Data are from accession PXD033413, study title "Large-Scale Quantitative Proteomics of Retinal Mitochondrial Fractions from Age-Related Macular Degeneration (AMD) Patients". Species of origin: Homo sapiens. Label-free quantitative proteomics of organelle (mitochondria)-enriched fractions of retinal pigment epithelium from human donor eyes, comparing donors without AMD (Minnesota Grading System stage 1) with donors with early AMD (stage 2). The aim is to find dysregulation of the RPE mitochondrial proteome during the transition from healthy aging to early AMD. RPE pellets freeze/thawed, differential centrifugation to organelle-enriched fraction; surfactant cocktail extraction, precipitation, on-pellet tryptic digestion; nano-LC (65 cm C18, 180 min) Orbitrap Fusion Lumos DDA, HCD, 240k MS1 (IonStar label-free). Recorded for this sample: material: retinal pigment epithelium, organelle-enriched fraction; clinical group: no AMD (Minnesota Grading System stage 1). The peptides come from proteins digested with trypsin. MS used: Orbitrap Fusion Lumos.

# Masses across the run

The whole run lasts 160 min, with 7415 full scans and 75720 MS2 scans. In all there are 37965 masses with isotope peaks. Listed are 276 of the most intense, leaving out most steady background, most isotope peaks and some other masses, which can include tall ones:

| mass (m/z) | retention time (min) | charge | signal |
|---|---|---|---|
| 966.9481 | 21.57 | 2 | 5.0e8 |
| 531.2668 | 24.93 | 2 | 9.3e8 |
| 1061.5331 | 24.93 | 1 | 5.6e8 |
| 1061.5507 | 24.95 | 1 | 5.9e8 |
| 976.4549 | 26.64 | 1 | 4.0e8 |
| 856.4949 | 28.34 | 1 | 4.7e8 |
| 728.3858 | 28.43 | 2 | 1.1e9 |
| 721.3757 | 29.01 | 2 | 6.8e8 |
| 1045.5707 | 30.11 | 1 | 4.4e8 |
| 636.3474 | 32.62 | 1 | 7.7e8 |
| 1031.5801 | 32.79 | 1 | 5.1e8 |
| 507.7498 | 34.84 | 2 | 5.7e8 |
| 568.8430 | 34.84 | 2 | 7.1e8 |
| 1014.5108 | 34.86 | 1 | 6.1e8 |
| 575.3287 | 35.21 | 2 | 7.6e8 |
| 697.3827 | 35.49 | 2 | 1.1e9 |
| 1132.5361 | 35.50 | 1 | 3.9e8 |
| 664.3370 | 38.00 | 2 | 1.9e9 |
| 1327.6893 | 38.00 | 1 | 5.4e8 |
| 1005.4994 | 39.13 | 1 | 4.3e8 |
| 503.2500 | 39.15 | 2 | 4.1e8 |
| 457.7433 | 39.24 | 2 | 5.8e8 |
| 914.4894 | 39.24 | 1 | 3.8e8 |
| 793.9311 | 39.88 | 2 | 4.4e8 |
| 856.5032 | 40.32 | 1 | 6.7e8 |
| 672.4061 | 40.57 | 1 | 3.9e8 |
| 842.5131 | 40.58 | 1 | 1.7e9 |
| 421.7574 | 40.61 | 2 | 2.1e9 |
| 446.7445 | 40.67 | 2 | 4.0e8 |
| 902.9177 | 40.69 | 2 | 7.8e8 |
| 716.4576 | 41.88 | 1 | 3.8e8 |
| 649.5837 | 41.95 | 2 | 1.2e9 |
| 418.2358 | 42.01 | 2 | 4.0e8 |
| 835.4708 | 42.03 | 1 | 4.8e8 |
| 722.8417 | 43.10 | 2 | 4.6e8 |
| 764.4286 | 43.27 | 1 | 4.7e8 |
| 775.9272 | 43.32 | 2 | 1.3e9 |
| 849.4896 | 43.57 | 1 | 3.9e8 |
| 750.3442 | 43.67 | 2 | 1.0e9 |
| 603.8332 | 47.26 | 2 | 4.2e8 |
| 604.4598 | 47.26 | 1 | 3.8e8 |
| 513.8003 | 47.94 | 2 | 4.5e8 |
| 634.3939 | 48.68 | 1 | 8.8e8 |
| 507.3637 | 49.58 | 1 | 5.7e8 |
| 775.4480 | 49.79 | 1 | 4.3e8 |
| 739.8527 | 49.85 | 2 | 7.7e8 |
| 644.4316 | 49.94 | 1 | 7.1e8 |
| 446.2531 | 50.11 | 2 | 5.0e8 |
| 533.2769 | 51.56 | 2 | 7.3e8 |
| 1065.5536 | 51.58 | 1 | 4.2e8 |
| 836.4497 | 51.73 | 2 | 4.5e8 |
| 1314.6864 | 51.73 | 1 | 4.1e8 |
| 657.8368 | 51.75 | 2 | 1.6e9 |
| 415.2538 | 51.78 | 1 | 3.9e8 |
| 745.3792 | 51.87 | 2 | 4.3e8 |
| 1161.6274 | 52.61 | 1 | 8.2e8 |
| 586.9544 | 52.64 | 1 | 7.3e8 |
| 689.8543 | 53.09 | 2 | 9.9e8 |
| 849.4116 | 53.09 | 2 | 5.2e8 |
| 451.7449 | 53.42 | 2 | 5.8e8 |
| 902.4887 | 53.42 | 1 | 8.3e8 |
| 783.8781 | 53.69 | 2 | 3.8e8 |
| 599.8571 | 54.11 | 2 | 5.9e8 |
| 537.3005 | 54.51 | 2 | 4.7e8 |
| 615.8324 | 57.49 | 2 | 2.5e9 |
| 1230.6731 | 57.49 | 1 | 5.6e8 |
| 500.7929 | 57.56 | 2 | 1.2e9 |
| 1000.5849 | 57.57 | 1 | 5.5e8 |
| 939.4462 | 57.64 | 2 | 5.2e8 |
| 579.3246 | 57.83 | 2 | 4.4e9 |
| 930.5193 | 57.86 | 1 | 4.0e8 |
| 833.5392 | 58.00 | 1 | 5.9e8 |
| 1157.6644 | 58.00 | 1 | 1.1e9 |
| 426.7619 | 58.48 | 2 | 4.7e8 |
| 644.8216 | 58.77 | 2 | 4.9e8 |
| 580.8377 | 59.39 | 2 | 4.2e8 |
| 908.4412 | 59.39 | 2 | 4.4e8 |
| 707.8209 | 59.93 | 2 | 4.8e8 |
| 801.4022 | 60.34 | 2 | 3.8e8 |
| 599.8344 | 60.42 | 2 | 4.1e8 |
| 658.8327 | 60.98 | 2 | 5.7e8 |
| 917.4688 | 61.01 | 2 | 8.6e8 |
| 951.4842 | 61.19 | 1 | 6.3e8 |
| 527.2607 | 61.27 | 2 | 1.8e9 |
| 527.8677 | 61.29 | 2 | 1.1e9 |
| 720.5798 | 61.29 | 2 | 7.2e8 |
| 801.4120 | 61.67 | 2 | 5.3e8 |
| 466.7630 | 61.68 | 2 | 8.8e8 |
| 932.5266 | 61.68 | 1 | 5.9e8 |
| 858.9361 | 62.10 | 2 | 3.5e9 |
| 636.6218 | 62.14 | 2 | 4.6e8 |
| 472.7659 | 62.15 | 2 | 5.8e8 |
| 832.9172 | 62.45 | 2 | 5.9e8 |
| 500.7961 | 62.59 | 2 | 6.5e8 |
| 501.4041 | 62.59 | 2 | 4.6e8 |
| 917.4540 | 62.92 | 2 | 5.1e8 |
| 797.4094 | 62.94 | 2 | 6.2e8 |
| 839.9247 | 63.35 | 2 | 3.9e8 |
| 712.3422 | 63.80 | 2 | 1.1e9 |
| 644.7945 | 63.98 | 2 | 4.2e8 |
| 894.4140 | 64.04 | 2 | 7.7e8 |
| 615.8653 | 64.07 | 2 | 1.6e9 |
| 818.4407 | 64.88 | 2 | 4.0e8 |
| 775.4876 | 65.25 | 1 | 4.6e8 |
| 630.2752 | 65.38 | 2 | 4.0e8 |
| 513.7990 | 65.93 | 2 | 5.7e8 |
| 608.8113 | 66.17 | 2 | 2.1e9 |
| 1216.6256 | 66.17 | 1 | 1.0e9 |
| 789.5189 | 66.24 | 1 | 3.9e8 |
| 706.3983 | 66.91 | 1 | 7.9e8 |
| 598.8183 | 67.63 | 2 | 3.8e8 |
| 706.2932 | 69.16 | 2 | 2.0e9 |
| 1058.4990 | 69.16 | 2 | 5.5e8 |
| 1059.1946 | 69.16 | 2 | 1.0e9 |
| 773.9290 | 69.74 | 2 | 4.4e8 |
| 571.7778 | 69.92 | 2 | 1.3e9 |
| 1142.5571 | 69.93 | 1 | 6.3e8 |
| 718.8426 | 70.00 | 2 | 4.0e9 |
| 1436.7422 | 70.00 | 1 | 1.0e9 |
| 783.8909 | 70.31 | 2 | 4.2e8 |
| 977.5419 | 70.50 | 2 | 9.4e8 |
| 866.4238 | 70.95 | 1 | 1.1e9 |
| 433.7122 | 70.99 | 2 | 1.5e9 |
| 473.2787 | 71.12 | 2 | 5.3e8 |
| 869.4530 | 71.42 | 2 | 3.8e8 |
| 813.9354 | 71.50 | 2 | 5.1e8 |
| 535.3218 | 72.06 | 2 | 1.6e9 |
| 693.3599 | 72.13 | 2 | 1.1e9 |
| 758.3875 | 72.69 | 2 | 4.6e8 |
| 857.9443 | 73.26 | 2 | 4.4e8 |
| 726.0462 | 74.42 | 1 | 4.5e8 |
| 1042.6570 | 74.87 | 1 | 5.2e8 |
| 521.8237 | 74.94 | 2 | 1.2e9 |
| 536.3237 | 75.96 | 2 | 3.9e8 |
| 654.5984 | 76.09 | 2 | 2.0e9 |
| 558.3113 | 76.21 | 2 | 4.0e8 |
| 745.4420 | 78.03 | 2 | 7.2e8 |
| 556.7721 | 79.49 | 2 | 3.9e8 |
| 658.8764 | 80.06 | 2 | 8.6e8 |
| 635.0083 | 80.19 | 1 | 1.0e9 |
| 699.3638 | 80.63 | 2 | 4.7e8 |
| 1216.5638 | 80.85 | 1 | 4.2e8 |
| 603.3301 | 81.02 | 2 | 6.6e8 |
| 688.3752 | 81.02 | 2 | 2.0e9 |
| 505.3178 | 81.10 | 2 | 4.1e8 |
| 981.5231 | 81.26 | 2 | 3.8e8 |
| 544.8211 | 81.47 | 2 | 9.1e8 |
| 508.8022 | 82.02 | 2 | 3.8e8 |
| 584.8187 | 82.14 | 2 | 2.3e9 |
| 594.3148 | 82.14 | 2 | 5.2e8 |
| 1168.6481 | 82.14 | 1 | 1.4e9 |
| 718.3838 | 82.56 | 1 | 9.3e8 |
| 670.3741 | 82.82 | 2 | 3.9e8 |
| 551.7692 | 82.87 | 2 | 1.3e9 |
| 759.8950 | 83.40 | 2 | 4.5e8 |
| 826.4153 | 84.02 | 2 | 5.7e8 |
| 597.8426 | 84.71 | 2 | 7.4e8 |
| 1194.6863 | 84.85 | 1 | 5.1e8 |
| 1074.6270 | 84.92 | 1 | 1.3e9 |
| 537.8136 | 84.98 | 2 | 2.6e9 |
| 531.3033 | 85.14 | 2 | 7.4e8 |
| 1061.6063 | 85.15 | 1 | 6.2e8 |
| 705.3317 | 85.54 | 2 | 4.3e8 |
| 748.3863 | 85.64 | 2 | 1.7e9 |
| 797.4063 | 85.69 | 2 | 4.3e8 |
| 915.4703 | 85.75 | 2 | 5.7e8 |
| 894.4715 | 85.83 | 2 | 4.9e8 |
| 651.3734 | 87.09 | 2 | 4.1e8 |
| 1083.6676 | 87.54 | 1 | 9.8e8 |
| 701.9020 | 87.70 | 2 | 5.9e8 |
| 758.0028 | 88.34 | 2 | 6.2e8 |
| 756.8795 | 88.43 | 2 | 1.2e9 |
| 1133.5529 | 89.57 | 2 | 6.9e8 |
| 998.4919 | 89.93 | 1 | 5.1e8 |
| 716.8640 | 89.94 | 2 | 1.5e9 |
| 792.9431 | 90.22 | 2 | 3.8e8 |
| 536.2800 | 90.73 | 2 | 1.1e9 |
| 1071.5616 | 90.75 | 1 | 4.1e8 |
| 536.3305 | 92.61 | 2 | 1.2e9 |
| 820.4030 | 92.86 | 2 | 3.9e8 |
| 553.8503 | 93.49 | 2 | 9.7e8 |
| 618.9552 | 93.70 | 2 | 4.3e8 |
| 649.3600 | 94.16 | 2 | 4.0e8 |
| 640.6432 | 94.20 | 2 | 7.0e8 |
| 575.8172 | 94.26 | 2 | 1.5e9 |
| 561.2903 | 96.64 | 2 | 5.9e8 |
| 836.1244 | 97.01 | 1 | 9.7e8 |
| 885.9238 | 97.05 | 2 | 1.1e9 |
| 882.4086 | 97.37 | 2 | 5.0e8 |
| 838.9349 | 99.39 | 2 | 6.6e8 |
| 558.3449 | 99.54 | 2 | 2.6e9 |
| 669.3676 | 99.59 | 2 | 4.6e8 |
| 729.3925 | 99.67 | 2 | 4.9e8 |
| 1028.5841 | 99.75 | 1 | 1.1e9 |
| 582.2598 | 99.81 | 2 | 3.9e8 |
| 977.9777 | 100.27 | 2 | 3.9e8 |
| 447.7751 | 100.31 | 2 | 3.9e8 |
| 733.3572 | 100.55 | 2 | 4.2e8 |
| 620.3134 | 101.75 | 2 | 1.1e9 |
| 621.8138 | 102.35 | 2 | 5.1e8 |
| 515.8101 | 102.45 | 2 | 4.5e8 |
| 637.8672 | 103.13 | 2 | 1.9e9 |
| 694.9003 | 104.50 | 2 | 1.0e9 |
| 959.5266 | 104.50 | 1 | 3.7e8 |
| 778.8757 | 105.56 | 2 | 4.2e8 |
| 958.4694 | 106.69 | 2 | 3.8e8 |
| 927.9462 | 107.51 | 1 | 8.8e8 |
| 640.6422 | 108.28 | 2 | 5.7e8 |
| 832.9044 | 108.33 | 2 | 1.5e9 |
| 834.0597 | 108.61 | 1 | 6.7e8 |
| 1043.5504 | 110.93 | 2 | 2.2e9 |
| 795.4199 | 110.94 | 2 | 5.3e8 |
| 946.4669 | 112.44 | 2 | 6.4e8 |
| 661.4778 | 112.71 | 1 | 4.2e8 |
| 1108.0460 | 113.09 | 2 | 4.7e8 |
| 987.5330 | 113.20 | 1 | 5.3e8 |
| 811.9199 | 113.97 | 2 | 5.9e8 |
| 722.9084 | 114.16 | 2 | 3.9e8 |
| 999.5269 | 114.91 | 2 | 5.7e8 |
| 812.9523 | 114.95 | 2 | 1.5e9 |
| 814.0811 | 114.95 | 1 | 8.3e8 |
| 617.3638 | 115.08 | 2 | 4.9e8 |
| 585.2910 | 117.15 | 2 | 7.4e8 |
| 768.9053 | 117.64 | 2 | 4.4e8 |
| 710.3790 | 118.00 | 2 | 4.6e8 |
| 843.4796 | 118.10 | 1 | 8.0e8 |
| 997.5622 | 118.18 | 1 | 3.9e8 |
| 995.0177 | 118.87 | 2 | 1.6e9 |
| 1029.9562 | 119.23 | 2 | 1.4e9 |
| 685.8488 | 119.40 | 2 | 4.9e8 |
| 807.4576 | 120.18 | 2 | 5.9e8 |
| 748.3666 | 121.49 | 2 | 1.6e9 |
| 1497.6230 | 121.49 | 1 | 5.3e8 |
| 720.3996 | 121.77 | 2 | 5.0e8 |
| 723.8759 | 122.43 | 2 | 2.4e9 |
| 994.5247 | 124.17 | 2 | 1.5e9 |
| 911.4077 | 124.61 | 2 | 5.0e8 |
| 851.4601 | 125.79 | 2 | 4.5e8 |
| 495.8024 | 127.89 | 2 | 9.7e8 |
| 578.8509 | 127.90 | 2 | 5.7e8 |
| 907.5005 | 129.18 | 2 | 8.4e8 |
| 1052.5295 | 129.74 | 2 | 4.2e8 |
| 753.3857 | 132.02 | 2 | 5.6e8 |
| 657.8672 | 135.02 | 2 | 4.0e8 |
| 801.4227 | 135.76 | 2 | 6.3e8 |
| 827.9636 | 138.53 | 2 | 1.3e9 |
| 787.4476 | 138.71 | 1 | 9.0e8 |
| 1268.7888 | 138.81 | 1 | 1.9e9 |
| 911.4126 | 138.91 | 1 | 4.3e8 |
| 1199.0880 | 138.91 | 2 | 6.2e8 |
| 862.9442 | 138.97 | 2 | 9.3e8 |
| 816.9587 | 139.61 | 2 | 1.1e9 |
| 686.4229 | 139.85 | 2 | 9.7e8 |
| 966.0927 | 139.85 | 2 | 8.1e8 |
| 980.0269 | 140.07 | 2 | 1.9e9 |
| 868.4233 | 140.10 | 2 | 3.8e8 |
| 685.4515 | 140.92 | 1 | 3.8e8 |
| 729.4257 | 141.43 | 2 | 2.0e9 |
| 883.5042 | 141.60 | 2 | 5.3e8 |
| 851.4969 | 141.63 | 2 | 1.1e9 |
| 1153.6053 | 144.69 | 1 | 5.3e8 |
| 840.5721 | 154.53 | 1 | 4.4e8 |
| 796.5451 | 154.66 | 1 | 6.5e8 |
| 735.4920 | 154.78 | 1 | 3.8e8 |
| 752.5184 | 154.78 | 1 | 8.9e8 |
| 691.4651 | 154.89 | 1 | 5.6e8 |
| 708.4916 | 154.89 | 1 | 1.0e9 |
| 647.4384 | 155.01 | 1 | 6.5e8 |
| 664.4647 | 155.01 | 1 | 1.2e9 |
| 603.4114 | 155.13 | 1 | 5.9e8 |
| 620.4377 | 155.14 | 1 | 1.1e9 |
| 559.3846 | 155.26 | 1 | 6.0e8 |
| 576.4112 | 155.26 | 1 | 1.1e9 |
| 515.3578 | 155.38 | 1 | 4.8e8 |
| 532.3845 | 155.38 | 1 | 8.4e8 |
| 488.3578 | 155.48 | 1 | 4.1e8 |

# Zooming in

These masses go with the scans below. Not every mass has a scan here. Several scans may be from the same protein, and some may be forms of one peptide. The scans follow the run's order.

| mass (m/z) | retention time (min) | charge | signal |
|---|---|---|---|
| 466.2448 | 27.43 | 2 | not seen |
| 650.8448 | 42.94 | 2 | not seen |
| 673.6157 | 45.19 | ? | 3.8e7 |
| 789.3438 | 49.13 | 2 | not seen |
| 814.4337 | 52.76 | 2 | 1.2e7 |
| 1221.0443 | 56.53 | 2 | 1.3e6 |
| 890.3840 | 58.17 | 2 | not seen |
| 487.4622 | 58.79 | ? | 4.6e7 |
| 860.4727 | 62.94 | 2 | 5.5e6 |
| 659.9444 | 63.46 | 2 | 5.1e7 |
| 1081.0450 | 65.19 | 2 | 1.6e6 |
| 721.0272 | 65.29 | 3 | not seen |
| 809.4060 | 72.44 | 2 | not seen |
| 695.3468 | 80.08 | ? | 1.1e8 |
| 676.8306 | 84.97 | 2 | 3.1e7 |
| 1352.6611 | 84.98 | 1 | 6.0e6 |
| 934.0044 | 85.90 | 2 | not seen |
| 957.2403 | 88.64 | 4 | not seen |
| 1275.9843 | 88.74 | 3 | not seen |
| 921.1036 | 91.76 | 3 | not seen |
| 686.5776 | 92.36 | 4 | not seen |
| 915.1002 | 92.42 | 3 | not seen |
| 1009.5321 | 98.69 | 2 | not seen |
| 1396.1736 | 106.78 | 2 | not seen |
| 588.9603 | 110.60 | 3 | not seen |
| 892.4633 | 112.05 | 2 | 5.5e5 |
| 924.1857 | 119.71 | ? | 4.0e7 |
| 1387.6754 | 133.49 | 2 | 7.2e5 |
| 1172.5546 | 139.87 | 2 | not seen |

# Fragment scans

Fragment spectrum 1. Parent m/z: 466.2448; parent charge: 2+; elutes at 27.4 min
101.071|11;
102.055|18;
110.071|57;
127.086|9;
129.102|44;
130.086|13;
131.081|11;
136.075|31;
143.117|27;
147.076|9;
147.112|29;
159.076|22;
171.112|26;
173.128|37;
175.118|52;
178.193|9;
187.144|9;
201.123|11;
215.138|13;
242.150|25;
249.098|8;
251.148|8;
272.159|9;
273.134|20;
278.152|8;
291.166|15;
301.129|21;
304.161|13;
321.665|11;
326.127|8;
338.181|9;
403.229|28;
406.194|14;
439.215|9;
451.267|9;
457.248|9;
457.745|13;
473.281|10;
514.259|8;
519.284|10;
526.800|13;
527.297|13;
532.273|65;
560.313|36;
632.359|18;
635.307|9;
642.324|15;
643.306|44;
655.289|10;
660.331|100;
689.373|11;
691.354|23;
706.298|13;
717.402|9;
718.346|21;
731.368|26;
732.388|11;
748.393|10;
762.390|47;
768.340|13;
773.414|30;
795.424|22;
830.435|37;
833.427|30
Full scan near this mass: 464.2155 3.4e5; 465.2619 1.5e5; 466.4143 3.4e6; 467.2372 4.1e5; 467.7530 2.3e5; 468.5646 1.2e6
Proposed peptides:
- TGLQEVER (99%)
Assigned peaks:
ion	m/z
Q immonium	101.071
E immonium	102.055
a2	131.081
b2	159.076
y1	175.118
b3	272.159
y2	304.161
y5-H2O^2	321.665
y3	403.229
y4-H2O	514.259
y4	532.273
y5-H2O	642.324
y5-NH3	643.306
y5	660.331
y6	773.414
y7	830.435

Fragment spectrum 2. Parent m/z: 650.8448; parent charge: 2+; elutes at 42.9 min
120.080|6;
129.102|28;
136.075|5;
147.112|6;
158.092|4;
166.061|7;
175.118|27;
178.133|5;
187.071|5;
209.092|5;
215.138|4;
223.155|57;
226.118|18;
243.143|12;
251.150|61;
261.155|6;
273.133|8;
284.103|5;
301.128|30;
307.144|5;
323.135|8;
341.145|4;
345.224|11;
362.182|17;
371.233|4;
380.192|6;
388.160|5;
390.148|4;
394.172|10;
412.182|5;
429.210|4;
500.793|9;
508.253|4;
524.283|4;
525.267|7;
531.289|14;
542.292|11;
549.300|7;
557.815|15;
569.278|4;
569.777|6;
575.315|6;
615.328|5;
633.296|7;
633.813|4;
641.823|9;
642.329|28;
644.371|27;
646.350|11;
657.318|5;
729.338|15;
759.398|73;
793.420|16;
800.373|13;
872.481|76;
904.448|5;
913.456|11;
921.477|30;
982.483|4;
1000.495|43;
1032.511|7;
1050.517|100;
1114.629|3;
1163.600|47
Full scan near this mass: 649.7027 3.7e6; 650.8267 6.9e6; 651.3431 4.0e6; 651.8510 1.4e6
Proposed peptides:
- ADNKLDINLER (99%)
Assigned peaks:
ion	m/z
y1-NH3	158.092
y1	175.118
b2	187.071
b4-NH3	412.182
b4	429.210
y8^2	500.793
b5-H2O	524.283
b5-NH3	525.267
y4	531.289
b5	542.292
y9-NH3^2	549.300
y9^2	557.815
y10^2	615.328
prec-NH3^2	642.329
y5	644.371
b6	657.318
y6	759.398
y7	872.481
y9	1114.629
Likely co-fragmented peptide: HLEQFATEGLR [z=2] - b2 251.150, y3 345.224, b3 380.192, b4 508.253, y5 575.315, y6 646.350, y7 793.420, y8 921.477, y9 1050.517, y10 1163.600

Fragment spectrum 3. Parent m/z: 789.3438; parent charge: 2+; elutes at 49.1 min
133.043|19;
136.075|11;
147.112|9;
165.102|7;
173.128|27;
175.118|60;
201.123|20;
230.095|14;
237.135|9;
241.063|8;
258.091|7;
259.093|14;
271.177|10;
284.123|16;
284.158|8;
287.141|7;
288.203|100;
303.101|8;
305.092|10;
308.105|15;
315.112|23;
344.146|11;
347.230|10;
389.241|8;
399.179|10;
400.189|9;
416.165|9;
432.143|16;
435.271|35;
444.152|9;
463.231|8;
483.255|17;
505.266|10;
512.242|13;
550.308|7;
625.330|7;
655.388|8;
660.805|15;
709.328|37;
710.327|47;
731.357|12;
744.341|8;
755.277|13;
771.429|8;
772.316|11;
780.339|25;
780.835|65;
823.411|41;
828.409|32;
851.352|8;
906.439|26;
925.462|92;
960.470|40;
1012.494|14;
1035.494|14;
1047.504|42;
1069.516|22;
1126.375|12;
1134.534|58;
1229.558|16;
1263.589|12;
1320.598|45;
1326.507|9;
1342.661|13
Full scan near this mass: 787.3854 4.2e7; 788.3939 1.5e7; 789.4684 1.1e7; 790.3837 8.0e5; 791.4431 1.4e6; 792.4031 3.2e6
Proposed peptides:
- C[Carbamidomethyl]PGESSHIC[Carbamidomethyl]DFIR (99%)
Assigned peaks:
ion	m/z
a1	133.043
y1	175.118
a2	230.095
b2	258.091
y2-NH3	271.177
int(PGE)	284.123
y2	288.203
b3	315.112
y3	435.271
b4	444.152
y11^2	660.805
y12^2	709.328
y5	710.327
b7	755.277
prec-H2O^2	780.339
prec-NH3^2	780.835
y6	823.411
y7	960.470
y8	1047.504
y9	1134.534
y11	1320.598

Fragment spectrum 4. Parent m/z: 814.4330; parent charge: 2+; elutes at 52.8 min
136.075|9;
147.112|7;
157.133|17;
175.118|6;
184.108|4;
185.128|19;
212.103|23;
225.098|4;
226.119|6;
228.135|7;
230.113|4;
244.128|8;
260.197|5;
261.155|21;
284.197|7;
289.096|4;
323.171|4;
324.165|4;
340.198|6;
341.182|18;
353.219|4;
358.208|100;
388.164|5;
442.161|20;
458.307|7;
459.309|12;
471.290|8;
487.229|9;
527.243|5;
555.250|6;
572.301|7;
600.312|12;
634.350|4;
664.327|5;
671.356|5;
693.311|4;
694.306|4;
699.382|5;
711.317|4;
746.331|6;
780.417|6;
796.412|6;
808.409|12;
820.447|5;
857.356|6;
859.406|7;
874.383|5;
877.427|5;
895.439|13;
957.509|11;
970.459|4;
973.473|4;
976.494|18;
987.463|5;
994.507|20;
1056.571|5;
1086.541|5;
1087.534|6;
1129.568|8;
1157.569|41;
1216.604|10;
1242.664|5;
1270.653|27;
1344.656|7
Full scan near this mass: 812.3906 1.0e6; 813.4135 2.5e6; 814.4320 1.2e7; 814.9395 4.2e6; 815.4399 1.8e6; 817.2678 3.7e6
Proposed peptides:
- ALVQC[Carbamidomethyl]VHSVYIPNK (99%)
Assigned peaks:
ion	m/z
Y immonium	136.075
y1	147.112
a2	157.133
int(PN-CO)	184.108
b2	185.128
int(PN)	212.103
int(HS)	225.098
int(VQ)	228.135
y2-NH3	244.128
y2	261.155
b3	284.197
int(QC[Carbamidomethyl])	289.096
int(VHS)	324.165
y3-H2O	340.198
y3-NH3	341.182
y3	358.208
int(VQC[Carbamidomethyl])	388.164
y4	471.290
int(VQC[Carbamidomethyl]V)	487.229
b5-NH3	555.250
y5	634.350
y11-NH3^2	664.327
b6	671.356
a7	780.417
b7	808.409
y7	820.447
b8-H2O	877.427
b8	895.439
y8	957.509
b9-H2O	976.494
b9	994.507
y9	1056.571
a10	1129.568
b10	1157.569
y10	1216.604
a11	1242.664
b11	1270.653
y11	1344.656

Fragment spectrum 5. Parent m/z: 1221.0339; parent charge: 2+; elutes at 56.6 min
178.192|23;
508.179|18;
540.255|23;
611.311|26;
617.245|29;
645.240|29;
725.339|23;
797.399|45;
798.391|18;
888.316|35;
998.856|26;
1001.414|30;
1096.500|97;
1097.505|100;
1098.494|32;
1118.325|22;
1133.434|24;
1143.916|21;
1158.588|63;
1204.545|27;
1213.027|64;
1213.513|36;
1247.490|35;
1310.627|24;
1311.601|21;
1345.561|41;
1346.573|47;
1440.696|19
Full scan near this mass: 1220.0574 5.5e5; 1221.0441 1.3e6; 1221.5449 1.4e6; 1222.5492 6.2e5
Proposed peptides:
- [Gln->pyro-Glu]-QHSGDHENLMNVPSDKEMFSR (90%)
Assigned peaks:
ion	m/z
b5	508.179
y4	540.255
a6	617.245
b6	645.240
y6	797.399
b8	888.316
b9	1001.414
y9	1096.500
y9 iso1	1097.505
b12	1345.561
b12 iso1	1346.573

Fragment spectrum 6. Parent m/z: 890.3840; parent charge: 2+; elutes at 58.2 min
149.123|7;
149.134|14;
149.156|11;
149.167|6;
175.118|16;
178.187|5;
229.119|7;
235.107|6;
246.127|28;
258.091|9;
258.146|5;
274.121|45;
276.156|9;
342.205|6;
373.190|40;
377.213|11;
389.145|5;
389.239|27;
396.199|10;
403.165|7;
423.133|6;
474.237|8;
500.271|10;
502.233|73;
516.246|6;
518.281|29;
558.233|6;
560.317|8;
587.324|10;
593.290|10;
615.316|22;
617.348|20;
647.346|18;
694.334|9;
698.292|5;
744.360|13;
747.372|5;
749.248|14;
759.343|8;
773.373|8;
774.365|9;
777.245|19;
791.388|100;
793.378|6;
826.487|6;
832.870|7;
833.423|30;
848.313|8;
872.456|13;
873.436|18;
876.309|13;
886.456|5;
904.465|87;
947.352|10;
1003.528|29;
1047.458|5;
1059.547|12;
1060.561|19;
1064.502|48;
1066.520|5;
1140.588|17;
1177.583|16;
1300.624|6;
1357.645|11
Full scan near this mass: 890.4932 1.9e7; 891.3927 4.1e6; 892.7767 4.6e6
Proposed peptides:
- DFC[Carbamidomethyl]GC[Carbamidomethyl]HVAWSGSQLR (99%)
Assigned peaks:
ion	m/z
y1	175.118
a2	235.107
b3	423.133
y5	560.317
y6	647.346
a6	749.248
y13^2	759.343
b6	777.245
y14^2	832.870
y7	833.423
a7	848.313
b7	876.309
y8-H2O	886.456
y8	904.465
b8	947.352
y9	1003.528
y10	1140.588
y11	1300.624
y12	1357.645

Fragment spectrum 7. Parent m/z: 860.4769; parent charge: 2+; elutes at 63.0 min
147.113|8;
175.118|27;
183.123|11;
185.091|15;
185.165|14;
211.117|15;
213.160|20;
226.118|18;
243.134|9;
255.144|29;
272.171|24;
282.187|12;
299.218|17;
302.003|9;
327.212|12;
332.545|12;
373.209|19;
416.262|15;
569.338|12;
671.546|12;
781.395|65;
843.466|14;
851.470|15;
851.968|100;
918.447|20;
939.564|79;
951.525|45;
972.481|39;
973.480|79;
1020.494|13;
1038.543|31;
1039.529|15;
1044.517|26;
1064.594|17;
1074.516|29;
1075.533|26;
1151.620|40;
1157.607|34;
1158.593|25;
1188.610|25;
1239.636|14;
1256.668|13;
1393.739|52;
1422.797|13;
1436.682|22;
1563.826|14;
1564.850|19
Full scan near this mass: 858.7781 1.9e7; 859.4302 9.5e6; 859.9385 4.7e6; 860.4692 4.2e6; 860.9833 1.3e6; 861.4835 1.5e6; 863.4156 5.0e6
Proposed peptides:
- RAVPGGAGDASVLPSLPR (90%)
Assigned peaks:
ion	m/z
y1	175.118
int(PS)	185.091
int(VL-CO)	185.165
b2-NH3	211.117
int(VL)	213.160
y2-NH3	255.144
y2	272.171
a3	299.218
b3	327.212
y5	569.338
b9	781.395
prec-H2O^2	851.470
prec-NH3^2	851.968
y9	939.564
b12	1038.543
b13	1151.620
y15	1393.739
y17	1563.826

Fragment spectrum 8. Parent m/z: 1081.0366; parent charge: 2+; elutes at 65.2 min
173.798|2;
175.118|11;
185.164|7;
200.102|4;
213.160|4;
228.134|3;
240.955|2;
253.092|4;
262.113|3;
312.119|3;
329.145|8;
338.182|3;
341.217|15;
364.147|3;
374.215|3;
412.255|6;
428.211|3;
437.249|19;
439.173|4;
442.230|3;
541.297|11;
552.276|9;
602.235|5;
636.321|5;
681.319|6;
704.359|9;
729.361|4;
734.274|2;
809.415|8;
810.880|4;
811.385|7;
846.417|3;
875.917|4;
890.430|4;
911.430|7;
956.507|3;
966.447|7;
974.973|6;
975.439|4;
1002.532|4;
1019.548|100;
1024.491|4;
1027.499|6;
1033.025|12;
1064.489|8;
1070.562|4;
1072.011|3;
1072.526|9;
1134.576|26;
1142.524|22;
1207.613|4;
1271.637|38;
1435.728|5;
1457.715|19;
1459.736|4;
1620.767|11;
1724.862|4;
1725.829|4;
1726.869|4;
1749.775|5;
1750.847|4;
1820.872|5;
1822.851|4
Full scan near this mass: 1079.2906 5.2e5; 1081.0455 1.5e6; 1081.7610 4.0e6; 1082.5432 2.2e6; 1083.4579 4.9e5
Proposed peptides:
- LVQAEYWHDPIKEDVYR (99%)
Assigned peaks:
ion	m/z
y1	175.118
a2	185.164
int(QA)	200.102
b2	213.160
int(VQ)	228.134
int(HD)	253.092
int(QAE)	329.145
y2	338.182
b3	341.217
int(AEY)	364.147
b4	412.255
int(VQAE)	428.211
y3	437.249
int(WHD)	439.173
b5	541.297
y4	552.276
int(YWHD)	602.235
y10^2	636.321
y5	681.319
b6	704.359
y11^2	729.361
y6	809.415
b7	890.430
y15-NH3^2	966.447
y8-NH3	1002.532
y8	1019.548
y16^2	1024.491
b8	1027.499
prec-NH3^2	1072.526
y9	1134.576
b9	1142.524
y10	1271.637
y11	1457.715
y12	1620.767
y14	1820.872

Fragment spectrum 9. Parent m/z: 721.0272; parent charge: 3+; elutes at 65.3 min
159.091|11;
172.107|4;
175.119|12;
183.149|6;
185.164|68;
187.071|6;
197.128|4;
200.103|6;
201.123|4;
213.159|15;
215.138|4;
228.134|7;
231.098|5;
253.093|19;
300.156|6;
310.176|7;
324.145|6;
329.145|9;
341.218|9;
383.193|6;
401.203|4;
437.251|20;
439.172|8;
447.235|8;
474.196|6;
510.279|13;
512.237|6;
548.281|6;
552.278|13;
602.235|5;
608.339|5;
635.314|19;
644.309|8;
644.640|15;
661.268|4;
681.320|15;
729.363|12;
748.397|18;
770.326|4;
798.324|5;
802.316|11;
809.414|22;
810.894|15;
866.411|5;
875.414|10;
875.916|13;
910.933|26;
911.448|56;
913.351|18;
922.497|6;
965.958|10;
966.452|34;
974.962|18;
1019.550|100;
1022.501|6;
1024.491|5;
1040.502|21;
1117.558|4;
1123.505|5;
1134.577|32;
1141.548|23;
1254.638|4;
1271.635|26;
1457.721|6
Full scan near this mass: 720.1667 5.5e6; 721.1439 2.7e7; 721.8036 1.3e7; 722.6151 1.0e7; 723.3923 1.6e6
Same neutral mass as scan 8, at another charge and at about the same time. Recurring here: that scan's y5, y6, y8, y9, y10, y11, y11^2 and y16^2.
Proposed peptides:
- LVQAEYWHDPIKEDVYR (99%)
Assigned peaks:
ion	m/z
W immonium	159.091
int(QA-CO)	172.107
y1	175.119
a2	185.164
int(QA)	200.103
b2	213.159
int(VQ)	228.134
int(HD)	253.093
int(WH)	324.145
int(QAE)	329.145
b3	341.218
y3	437.251
int(WHD)	439.172
y8^2	510.279
y4	552.278
int(YWHD)	602.235
y5	681.320
y11^2	729.363
y6	809.414
y12^2	810.894
y13-H2O^2	866.411
y13^2	875.414
y13^2 iso1	875.916
y14^2	910.933
y7	922.497
y15-H2O^2	965.958
y15-NH3^2	966.452
y15^2	974.962
y8	1019.550
y16^2	1024.491
y9-NH3	1117.558
y9	1134.577
y10	1271.635
y11	1457.721
Likely co-fragmented peptide: ADLTEYLSTHYK [z=2] - b2 187.071, b3 300.156, y2 310.176, b4 401.203, y3 447.235, y4 548.281, y5 635.314, y6 748.397, y8 1040.502, y9 1141.548, y10 1254.638

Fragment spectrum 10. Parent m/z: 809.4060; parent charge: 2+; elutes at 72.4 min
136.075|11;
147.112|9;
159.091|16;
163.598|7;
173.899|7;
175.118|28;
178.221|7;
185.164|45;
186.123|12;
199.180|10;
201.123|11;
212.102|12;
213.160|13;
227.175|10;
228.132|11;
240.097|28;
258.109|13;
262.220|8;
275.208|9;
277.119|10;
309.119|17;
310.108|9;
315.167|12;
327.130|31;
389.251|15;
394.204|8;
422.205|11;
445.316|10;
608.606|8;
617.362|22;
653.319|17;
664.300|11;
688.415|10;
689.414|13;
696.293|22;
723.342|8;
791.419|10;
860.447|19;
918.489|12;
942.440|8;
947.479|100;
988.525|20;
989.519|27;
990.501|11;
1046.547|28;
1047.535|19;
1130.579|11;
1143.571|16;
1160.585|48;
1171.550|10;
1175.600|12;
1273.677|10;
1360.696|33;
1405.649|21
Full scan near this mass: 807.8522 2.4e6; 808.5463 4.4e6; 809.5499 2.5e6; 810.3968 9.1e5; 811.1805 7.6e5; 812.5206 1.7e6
Proposed peptides:
- EQSLNVSQDLDTIR (99%)
Assigned peaks:
ion	m/z
y1	175.118
int(SL)	201.123
int(LN)	228.132
b2-H2O	240.097
b2	258.109
int(SLN)	315.167
b3-H2O	327.130
y3	389.251
y5	617.362
b6-H2O	653.319
y7	860.447
y8	947.479
y9	1046.547
y10-NH3	1143.571
y10	1160.585
y11	1273.677
y12	1360.696

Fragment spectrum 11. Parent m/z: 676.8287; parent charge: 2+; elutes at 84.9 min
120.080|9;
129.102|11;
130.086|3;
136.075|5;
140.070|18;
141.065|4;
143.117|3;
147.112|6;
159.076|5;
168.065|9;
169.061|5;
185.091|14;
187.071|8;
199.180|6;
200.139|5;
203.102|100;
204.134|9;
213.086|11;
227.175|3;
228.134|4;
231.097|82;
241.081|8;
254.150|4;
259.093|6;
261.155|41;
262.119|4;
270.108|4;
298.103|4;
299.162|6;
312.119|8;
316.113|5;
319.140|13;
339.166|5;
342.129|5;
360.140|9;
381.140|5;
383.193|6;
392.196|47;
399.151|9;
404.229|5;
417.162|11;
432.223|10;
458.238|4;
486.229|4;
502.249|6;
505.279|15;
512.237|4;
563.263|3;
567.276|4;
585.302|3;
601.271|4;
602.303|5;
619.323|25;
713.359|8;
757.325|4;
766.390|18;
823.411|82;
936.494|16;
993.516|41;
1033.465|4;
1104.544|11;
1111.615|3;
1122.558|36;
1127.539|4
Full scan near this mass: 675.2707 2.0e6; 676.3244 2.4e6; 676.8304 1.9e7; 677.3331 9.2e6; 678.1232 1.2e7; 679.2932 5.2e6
Proposed peptides:
- TEEGLGFNIMGGK (99%)
Assigned peaks:
ion	m/z
F immonium	120.080
y1-H2O	129.102
y1-NH3	130.086
y1	147.112
int(EG-CO)	159.076
int(EG-H2O)	169.061
int(EG)	187.071
int(NI-CO)	200.139
a2	203.102
y2	204.134
b2-H2O	213.086
int(NI)	228.134
b2	231.097
int(EE-H2O)	241.081
int(EE)	259.093
y3	261.155
int(FN)	262.119
int(EEG-H2O)	298.103
int(EEG)	316.113
int(GFN)	319.140
b3-H2O	342.129
b3	360.140
y4	392.196
b4-H2O	399.151
b4	417.162
int(LGFN)	432.223
y5	505.279
b5-H2O	512.237
y6	619.323
y7	766.390
y8	823.411
y9	936.494
y10	993.516
y11-H2O	1104.544
y11	1122.558

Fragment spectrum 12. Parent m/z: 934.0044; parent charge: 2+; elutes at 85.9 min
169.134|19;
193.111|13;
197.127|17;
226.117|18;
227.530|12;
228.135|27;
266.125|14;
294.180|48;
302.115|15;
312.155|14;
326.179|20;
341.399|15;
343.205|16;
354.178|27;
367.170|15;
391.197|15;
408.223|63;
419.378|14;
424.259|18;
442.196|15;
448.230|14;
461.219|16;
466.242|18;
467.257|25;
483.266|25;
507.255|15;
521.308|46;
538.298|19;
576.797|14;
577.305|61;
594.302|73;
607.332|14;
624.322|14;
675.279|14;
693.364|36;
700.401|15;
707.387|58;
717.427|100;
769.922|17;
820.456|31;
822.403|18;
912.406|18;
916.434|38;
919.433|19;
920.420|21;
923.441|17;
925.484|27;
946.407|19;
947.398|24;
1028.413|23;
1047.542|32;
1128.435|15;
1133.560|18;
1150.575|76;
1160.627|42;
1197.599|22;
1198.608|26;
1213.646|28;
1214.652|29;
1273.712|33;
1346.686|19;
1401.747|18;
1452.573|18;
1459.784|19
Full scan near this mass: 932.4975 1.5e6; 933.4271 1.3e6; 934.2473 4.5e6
Proposed peptides:
- NLTHQIINTDPVINFK (99%)
Assigned peaks:
ion	m/z
int(PV-CO)	169.134
int(PV)	197.127
b2	228.135
int(HQ)	266.125
y2	294.180
b3-NH3	312.155
int(THQ)	367.170
y3-NH3	391.197
y3	408.223
b4-H2O	448.230
b4	466.242
y8^2	467.257
y4	521.308
b5	594.302
b11^2	624.322
y6-NH3	700.401
b6	707.387
y6	717.427
y13^2	769.922
b7	820.456
prec-NH3^2	925.484
y9	1047.542
b10-NH3	1133.560
b10	1150.575
y10	1160.627
y11	1273.712
b12	1346.686
y12	1401.747
b13	1459.784

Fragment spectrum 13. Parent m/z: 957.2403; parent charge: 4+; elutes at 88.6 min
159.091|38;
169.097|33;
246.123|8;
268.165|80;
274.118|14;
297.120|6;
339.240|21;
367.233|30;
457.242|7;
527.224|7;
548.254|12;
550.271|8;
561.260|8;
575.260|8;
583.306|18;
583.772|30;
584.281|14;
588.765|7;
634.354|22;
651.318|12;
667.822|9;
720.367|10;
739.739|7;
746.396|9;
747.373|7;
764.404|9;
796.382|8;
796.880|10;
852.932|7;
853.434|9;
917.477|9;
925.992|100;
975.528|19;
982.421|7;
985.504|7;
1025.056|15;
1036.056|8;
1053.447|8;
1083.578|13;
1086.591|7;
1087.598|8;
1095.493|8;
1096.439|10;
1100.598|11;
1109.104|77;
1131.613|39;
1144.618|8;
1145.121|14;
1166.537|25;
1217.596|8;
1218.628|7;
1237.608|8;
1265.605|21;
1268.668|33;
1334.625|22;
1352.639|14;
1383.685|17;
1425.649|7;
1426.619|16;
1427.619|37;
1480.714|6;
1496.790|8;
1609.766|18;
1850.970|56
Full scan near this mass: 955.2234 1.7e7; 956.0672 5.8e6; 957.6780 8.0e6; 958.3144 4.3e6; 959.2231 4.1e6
Proposed peptides:
- INNAHTIGC[Carbamidomethyl]NAVSWAPAVVPGSLIDHPSGQKPNYIK (90%)
Assigned peaks:
ion	m/z
W immonium	159.091
int(AP)	169.097
int(SW-CO)	246.123
int(PAV)	268.165
int(SW)	274.118
int(PAVV)	367.233
b10^2	548.254
b5	550.271
b11-NH3^2	575.260
int(PGSLID)	583.306
b11^2	583.772
y5	634.354
b6	651.318
b13-H2O^2	667.822
y21^3	739.739
b7-H2O	746.396
b7-NH3	747.373
b7	764.404
b15-H2O^2	796.382
b15-H2O^2 iso1	796.880
y17-NH3^2	917.477
y17^2	925.992
y18^2	975.528
y19^2	1025.056
b10	1095.493
y21-NH3^2	1100.598
y21^2	1109.104
y10	1131.613
y22^2	1144.618
y22^2 iso1	1145.121
b11	1166.537
a12	1237.608
b12	1265.605
y11	1268.668
b13-H2O	1334.625
b13	1352.639
y12	1383.685
y13	1496.790
b15	1609.766
y17	1850.970

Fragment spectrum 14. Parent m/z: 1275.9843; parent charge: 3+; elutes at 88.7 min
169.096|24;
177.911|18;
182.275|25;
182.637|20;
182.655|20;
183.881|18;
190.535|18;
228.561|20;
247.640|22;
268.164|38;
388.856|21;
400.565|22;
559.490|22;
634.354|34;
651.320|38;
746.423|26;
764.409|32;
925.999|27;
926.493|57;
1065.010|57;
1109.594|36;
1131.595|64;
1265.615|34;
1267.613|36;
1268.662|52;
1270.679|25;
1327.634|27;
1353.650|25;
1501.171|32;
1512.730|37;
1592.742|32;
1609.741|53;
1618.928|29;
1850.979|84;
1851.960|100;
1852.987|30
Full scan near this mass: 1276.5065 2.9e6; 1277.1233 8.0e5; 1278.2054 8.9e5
The same neutral mass as scan 13, at another charge and at about the same time. Shared peaks include scan 13's b7, b12, b15, y5, y10, y11, y17 and y17^2.
Proposed peptides:
- INNAHTIGC[Carbamidomethyl]NAVSWAPAVVPGSLIDHPSGQKPNYIK (60%)
- none of these (40%)
Assigned peaks:
ion	m/z
int(PAV)	268.164
y5	634.354
b6	651.320
b7	764.409
y17^2	925.999
y17^2 iso1	926.493
y10	1131.595
b12	1265.615
y11	1268.662
b15-NH3	1592.742
b15	1609.741
y17	1850.979

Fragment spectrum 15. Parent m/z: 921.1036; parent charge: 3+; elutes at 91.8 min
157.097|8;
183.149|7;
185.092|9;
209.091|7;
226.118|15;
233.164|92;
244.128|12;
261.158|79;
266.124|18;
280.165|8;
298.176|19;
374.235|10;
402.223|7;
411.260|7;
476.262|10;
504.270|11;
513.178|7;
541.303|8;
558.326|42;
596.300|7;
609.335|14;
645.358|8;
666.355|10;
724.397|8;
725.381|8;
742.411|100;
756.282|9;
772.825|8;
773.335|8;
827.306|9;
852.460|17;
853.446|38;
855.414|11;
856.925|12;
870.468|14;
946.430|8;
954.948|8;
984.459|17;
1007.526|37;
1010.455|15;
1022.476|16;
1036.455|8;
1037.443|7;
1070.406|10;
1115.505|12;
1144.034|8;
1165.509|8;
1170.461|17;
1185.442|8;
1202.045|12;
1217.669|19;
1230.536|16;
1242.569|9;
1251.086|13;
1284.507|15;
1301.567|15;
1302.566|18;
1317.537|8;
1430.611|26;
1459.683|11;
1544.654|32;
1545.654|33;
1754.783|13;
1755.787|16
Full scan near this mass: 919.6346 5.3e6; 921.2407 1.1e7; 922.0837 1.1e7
Proposed peptides:
- FIVDGWHEMDAENPLHQPSPSLNK (99%)
Assigned peaks:
ion	m/z
int(PS-CO)	157.097
int(PS)	185.092
int(QP)	226.118
a2	233.164
y2-NH3	244.128
b2	261.158
int(HQ)	266.124
int(PSL-H2O)	280.165
int(PSL)	298.176
y3	374.235
int(PLHQ)	476.262
y9^2	504.270
int(HEMD)	513.178
y5-NH3	541.303
y5	558.326
int(PSPSLN)	596.300
y11^2	609.335
y6	645.358
y12^2	666.355
y7-H2O	724.397
y7-NH3	725.381
y7	742.411
b13^2	772.825
y8-H2O	852.460
y8-NH3	853.446
b7	855.414
y8	870.468
b16^2	946.430
b8	984.459
y9	1007.526
b17^2	1010.455
y18^2	1022.476
b9	1115.505
y20^2	1144.034
y11	1217.669
b10	1230.536
b22-NH3^2	1242.569
b22^2	1251.086
b11	1301.567
b11 iso1	1302.566
b12	1430.611
b13	1544.654
b13 iso1	1545.654
b15	1754.783
b15 iso1	1755.787

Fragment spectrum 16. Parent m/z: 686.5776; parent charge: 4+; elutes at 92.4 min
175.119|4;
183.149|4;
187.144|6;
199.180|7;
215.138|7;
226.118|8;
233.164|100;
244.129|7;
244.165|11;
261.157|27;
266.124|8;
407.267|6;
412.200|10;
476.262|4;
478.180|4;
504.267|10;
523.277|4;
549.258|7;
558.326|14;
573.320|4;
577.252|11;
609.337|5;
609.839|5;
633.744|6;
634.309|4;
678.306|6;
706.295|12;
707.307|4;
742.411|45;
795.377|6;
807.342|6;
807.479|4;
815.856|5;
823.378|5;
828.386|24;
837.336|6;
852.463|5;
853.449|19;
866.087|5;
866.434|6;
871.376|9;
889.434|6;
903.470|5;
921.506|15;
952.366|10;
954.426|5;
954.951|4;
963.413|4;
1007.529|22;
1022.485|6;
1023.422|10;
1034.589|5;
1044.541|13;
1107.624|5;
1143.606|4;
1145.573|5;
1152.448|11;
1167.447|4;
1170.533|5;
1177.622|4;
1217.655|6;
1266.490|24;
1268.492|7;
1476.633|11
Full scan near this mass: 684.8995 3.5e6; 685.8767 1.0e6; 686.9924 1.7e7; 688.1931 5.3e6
Proposed peptides:
- FIVD[Dehydrated]GWHEMDAENPLHQPSPSLNK (35%)
- none of these (65%)
Assigned peaks:
ion	m/z
int(QP)	226.118
a2	233.164
y2-NH3	244.129
b2	261.157
int(HQ)	266.124
int(PLHQ)	476.262
y9^2	504.267
y5	558.326
y11^2	609.337
y11^2 iso1	609.839
y7	742.411
b22^3	828.386
y8-H2O	852.463
y8-NH3	853.449
y23^3	866.087
y16^2	889.434
y9	1007.529
y18^2	1022.485
y11	1217.655

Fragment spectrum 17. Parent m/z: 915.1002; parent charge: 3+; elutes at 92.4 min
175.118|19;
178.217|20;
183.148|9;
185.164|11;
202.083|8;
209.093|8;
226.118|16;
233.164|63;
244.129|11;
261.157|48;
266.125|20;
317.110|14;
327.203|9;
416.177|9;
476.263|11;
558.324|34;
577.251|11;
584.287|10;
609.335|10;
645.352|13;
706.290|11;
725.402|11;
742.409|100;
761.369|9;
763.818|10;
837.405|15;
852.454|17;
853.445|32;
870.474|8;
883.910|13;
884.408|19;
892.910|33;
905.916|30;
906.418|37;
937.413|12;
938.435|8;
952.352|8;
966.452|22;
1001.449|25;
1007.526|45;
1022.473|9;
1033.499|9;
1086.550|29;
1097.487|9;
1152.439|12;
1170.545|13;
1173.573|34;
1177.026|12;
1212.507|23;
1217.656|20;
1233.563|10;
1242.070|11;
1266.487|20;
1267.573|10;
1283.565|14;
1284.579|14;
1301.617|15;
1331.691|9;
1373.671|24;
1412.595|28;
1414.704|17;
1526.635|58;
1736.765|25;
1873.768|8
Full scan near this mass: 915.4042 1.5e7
Relative to scan 15, this peptide measures about 18.01 Da lighter. Shared peaks include scan 15's y5, y6, y7, y8, y9, y11, y11^2 and y18^2. Moved by the same mass: that scan's b7 to 837.405, b8 to 966.452, b9 to 1097.487, b10 to 1212.507, b11 to 1283.565.
Proposed peptides:
- FIVD[Dehydrated]GWHEMDAENPLHQPSPSLNK (80%)
- none of these (20%)
Assigned peaks:
ion	m/z
int(QP)	226.118
a2	233.164
y2-NH3	244.129
b2	261.157
int(HQ)	266.125
int(PLHQ)	476.263
y5	558.324
y11^2	609.335
y6	645.352
y7	742.409
b13^2	763.818
b7	837.405
y8-H2O	852.454
y8-NH3	853.445
y8	870.474
b16^2	937.413
b8	966.452
b17^2	1001.449
y9	1007.526
y18^2	1022.473
b9	1097.487
b21-NH3^2	1177.026
b10	1212.507
y11	1217.656
b22-NH3^2	1233.563
b22^2	1242.070
b11	1283.565
y12	1331.691
b12	1412.595
b13	1526.635
b15	1736.765

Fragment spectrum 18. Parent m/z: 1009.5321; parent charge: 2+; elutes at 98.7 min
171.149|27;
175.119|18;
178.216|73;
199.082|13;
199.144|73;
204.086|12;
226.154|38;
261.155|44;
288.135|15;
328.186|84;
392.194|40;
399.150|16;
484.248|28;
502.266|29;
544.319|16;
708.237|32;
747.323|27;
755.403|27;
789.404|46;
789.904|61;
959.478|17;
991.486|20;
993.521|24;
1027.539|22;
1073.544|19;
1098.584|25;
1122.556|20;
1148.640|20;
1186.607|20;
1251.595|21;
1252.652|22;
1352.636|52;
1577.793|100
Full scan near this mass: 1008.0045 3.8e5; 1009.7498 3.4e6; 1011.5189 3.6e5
Relative to scan 11, the neutral mass is about 665.41 Da heavier. The peaks in common include that scan's y3, y4, y10 and y11.
Proposed peptides:
- VVELPKTEEGLGFNIMGGK (99%)
Assigned peaks:
ion	m/z
a2	171.149
b2	199.144
int(PK)	226.154
y3	261.155
b3	328.186
y4	392.194
y15^2	789.404
y15^2 iso1	789.904
y10	993.521
y11	1122.556
y12	1251.595
y13	1352.636
y15	1577.793

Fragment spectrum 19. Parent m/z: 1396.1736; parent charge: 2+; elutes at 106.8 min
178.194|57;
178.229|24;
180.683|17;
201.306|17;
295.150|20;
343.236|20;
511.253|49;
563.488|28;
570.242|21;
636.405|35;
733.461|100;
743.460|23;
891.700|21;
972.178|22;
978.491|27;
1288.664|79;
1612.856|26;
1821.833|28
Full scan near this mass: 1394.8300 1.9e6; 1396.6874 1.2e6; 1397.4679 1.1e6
Proposed peptides:
- QSVNVESILGNSC[Carbamidomethyl]DPEEEAPPPVPVK (60%)
- none of these (40%)
Assigned peaks:
ion	m/z
y3	343.236
b5-NH3	511.253
y6	636.405
y7	733.461
y12	1288.664
y17	1821.833

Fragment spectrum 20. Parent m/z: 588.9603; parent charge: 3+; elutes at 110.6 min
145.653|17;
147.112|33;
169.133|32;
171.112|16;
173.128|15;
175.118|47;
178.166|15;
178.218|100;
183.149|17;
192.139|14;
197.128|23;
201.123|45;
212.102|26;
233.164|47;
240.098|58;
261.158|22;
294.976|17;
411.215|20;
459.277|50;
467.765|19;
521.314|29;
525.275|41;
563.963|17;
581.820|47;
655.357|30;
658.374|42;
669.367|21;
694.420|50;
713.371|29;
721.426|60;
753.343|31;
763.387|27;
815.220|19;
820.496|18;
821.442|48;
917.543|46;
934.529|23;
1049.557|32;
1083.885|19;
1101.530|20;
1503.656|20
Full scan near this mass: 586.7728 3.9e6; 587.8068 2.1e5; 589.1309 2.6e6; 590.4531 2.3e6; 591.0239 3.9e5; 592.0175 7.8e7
Proposed peptides:
- [Gln->pyro-Glu]-QQTDFLDIYHAFRK (99%)
Assigned peaks:
ion	m/z
y1	147.112
a2	212.102
b2	240.098
y4^2	261.158
y7^2	467.765
y4	521.314
y8^2	525.275
y9^2	581.820
y10^2	655.357
y5	658.374
y12^2	763.387
y6	821.442
y7	934.529
y8	1049.557

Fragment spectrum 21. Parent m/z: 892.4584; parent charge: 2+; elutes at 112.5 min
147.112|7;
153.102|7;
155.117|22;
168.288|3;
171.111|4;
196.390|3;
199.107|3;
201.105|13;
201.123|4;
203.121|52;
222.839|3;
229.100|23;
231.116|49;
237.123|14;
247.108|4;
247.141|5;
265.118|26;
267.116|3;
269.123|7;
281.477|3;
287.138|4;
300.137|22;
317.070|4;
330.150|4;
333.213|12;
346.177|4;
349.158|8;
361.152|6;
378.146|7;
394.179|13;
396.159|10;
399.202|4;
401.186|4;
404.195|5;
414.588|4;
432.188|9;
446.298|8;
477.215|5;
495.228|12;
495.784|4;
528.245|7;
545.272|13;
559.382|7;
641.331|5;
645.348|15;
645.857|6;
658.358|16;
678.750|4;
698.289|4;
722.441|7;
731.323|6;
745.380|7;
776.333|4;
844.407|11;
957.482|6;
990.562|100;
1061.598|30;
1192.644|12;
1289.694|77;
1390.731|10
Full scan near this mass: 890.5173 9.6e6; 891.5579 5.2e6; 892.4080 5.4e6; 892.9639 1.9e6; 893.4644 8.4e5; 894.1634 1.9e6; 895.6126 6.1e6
Proposed peptides:
- VMYTPMAPGNYLISVK (99%)
Assigned peaks:
ion	m/z
y1	147.112
int(TP-CO)	171.111
int(TP)	199.107
int(PM-CO)	201.105
int(IS)	201.123
a2	203.121
int(PM)	229.100
b2	231.116
int(YT-CO)	237.123
int(YT-H2O)	247.108
int(YT)	265.118
int(PGN)	269.123
int(PMA)	300.137
int(TPM)	330.150
y3	333.213
int(MYT-H2O)	378.146
b3	394.179
int(MYT)	396.159
int(TPMA)	401.186
int(PGNY)	432.188
y4	446.298
b4-H2O	477.215
b4	495.228
y9^2	495.784
int(PGNYL)	545.272
y5	559.382
y12^2	645.348
int(PGNYLI)	658.358
y6	722.441
y9	990.562
y10	1061.598
y11	1192.644
y12	1289.694
y13	1390.731

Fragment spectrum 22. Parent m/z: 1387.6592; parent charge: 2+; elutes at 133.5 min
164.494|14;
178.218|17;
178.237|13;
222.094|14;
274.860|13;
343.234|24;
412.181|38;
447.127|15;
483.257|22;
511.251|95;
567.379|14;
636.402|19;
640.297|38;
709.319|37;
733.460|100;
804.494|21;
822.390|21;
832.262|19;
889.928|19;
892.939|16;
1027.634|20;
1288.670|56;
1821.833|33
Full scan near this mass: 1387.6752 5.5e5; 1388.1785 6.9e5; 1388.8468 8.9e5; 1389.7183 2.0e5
Proposed peptides:
- [Gln->pyro-Glu]-QSVNVESILGNSC[Carbamidomethyl]DPEEEAPPPVPVK (90%)
Assigned peaks:
ion	m/z
y3	343.234
b4	412.181
a5	483.257
b5	511.251
y6	636.402
b6	640.297
b7-H2O	709.319
y7	733.460
y8	804.494
b8-H2O	822.390
y12	1288.670
y17	1821.833

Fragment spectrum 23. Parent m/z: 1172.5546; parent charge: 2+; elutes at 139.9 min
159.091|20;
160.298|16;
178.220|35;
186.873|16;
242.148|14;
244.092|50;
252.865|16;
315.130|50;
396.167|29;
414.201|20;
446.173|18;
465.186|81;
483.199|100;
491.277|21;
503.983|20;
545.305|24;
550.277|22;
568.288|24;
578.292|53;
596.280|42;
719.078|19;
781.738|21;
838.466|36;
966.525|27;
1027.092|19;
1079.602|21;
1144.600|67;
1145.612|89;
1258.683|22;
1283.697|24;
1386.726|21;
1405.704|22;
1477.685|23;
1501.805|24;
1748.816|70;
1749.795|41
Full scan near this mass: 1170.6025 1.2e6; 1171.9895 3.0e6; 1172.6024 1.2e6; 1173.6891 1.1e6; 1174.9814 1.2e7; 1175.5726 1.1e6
Proposed peptides:
- [Gln->pyro-Glu]-QFHSIPATWQALMDNPYDVK (60%)
- none of these (40%)
Assigned peaks:
ion	m/z
W immonium	159.091
b3	396.167
b4-H2O	465.186
b4	483.199
a5	568.288
b5	596.280
b13-NH3	1477.685
y15	1748.816

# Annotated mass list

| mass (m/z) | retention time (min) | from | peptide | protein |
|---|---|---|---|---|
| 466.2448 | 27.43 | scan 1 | TGLQEVER | CROCC |
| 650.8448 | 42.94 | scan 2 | ADNKLDINLER | CCDC90B |
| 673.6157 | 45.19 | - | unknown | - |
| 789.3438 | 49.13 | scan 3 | C[Carbamidomethyl]PGESSHIC[Carbamidomethyl]DFIR | PPT1 |
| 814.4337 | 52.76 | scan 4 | ALVQC[Carbamidomethyl]VHSVYIPNK | SPATA20 |
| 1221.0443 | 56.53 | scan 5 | [Gln->pyro-Glu]-QHSGDHENLMNVPSDKEMFSR | PAG1 |
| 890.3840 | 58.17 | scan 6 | DFC[Carbamidomethyl]GC[Carbamidomethyl]HVAWSGSQLR | NAGLU |
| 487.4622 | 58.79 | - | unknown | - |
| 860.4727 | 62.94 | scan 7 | RAVPGGAGDASVLPSLPR | RMDN3 |
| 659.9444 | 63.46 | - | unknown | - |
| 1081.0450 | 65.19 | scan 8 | LVQAEYWHDPIKEDVYR | PPT1 |
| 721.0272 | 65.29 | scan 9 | LVQAEYWHDPIKEDVYR | PPT1 |
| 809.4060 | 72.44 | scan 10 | EQSLNVSQDLDTIR | SYNE2 |
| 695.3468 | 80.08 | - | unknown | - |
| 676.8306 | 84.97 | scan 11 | TEEGLGFNIMGGK | LIN7C |
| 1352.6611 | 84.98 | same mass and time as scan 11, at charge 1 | TEEGLGFNIMGGK | LIN7C |
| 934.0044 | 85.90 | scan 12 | NLTHQIINTDPVINFK | NBEAL1 |
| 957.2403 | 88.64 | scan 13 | INNAHTIGC[Carbamidomethyl]NAVSWAPAVVPGSLIDHPSGQKPNYIK | SEC13 |
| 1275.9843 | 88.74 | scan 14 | INNAHTIGC[Carbamidomethyl]NAVSWAPAVVPGSLIDHPSGQKPNYIK (uncertain) | SEC13, if the peptide is right |
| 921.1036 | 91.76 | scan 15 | FIVDGWHEMDAENPLHQPSPSLNK | HADH |
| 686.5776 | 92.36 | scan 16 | FIVD[Dehydrated]GWHEMDAENPLHQPSPSLNK (only a guess) | HADH, if the peptide is right |
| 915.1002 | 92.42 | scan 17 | FIVD[Dehydrated]GWHEMDAENPLHQPSPSLNK (uncertain) | HADH, if the peptide is right |
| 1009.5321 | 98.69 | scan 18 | VVELPKTEEGLGFNIMGGK | LIN7C |
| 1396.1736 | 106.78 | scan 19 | QSVNVESILGNSC[Carbamidomethyl]DPEEEAPPPVPVK (uncertain) | PAG1, if the peptide is right |
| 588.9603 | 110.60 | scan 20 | [Gln->pyro-Glu]-QQTDFLDIYHAFRK | LETMD1 |
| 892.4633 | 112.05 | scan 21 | VMYTPMAPGNYLISVK | FLNB |
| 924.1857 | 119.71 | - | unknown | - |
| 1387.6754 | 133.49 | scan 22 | [Gln->pyro-Glu]-QSVNVESILGNSC[Carbamidomethyl]DPEEEAPPPVPVK | PAG1 |
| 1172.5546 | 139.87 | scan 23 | [Gln->pyro-Glu]-QFHSIPATWQALMDNPYDVK (uncertain) | NBEAL1, if the peptide is right |

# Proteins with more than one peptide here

- Scans 3, 8 and 9: 2 peptides of Palmitoyl-protein thioesterase 1 (PPT1, P50897). These scans cover residues 152-164 and 180-196 of its 306 residues.
- Scans 5 and 22: 2 peptides of Phosphoprotein associated with glycosphingolipid-enriched microdomains 1 (PAG1, Q9NWQ8). These scans cover residues 48-68 and 238-263 of its 432 residues. Scan 19 may belong here too.
- Scans 11 and 18: 2 peptides of Protein lin-7 homolog C (LIN7C, Q9NUP9). These scans cover residues 93-111 of its 197 residues.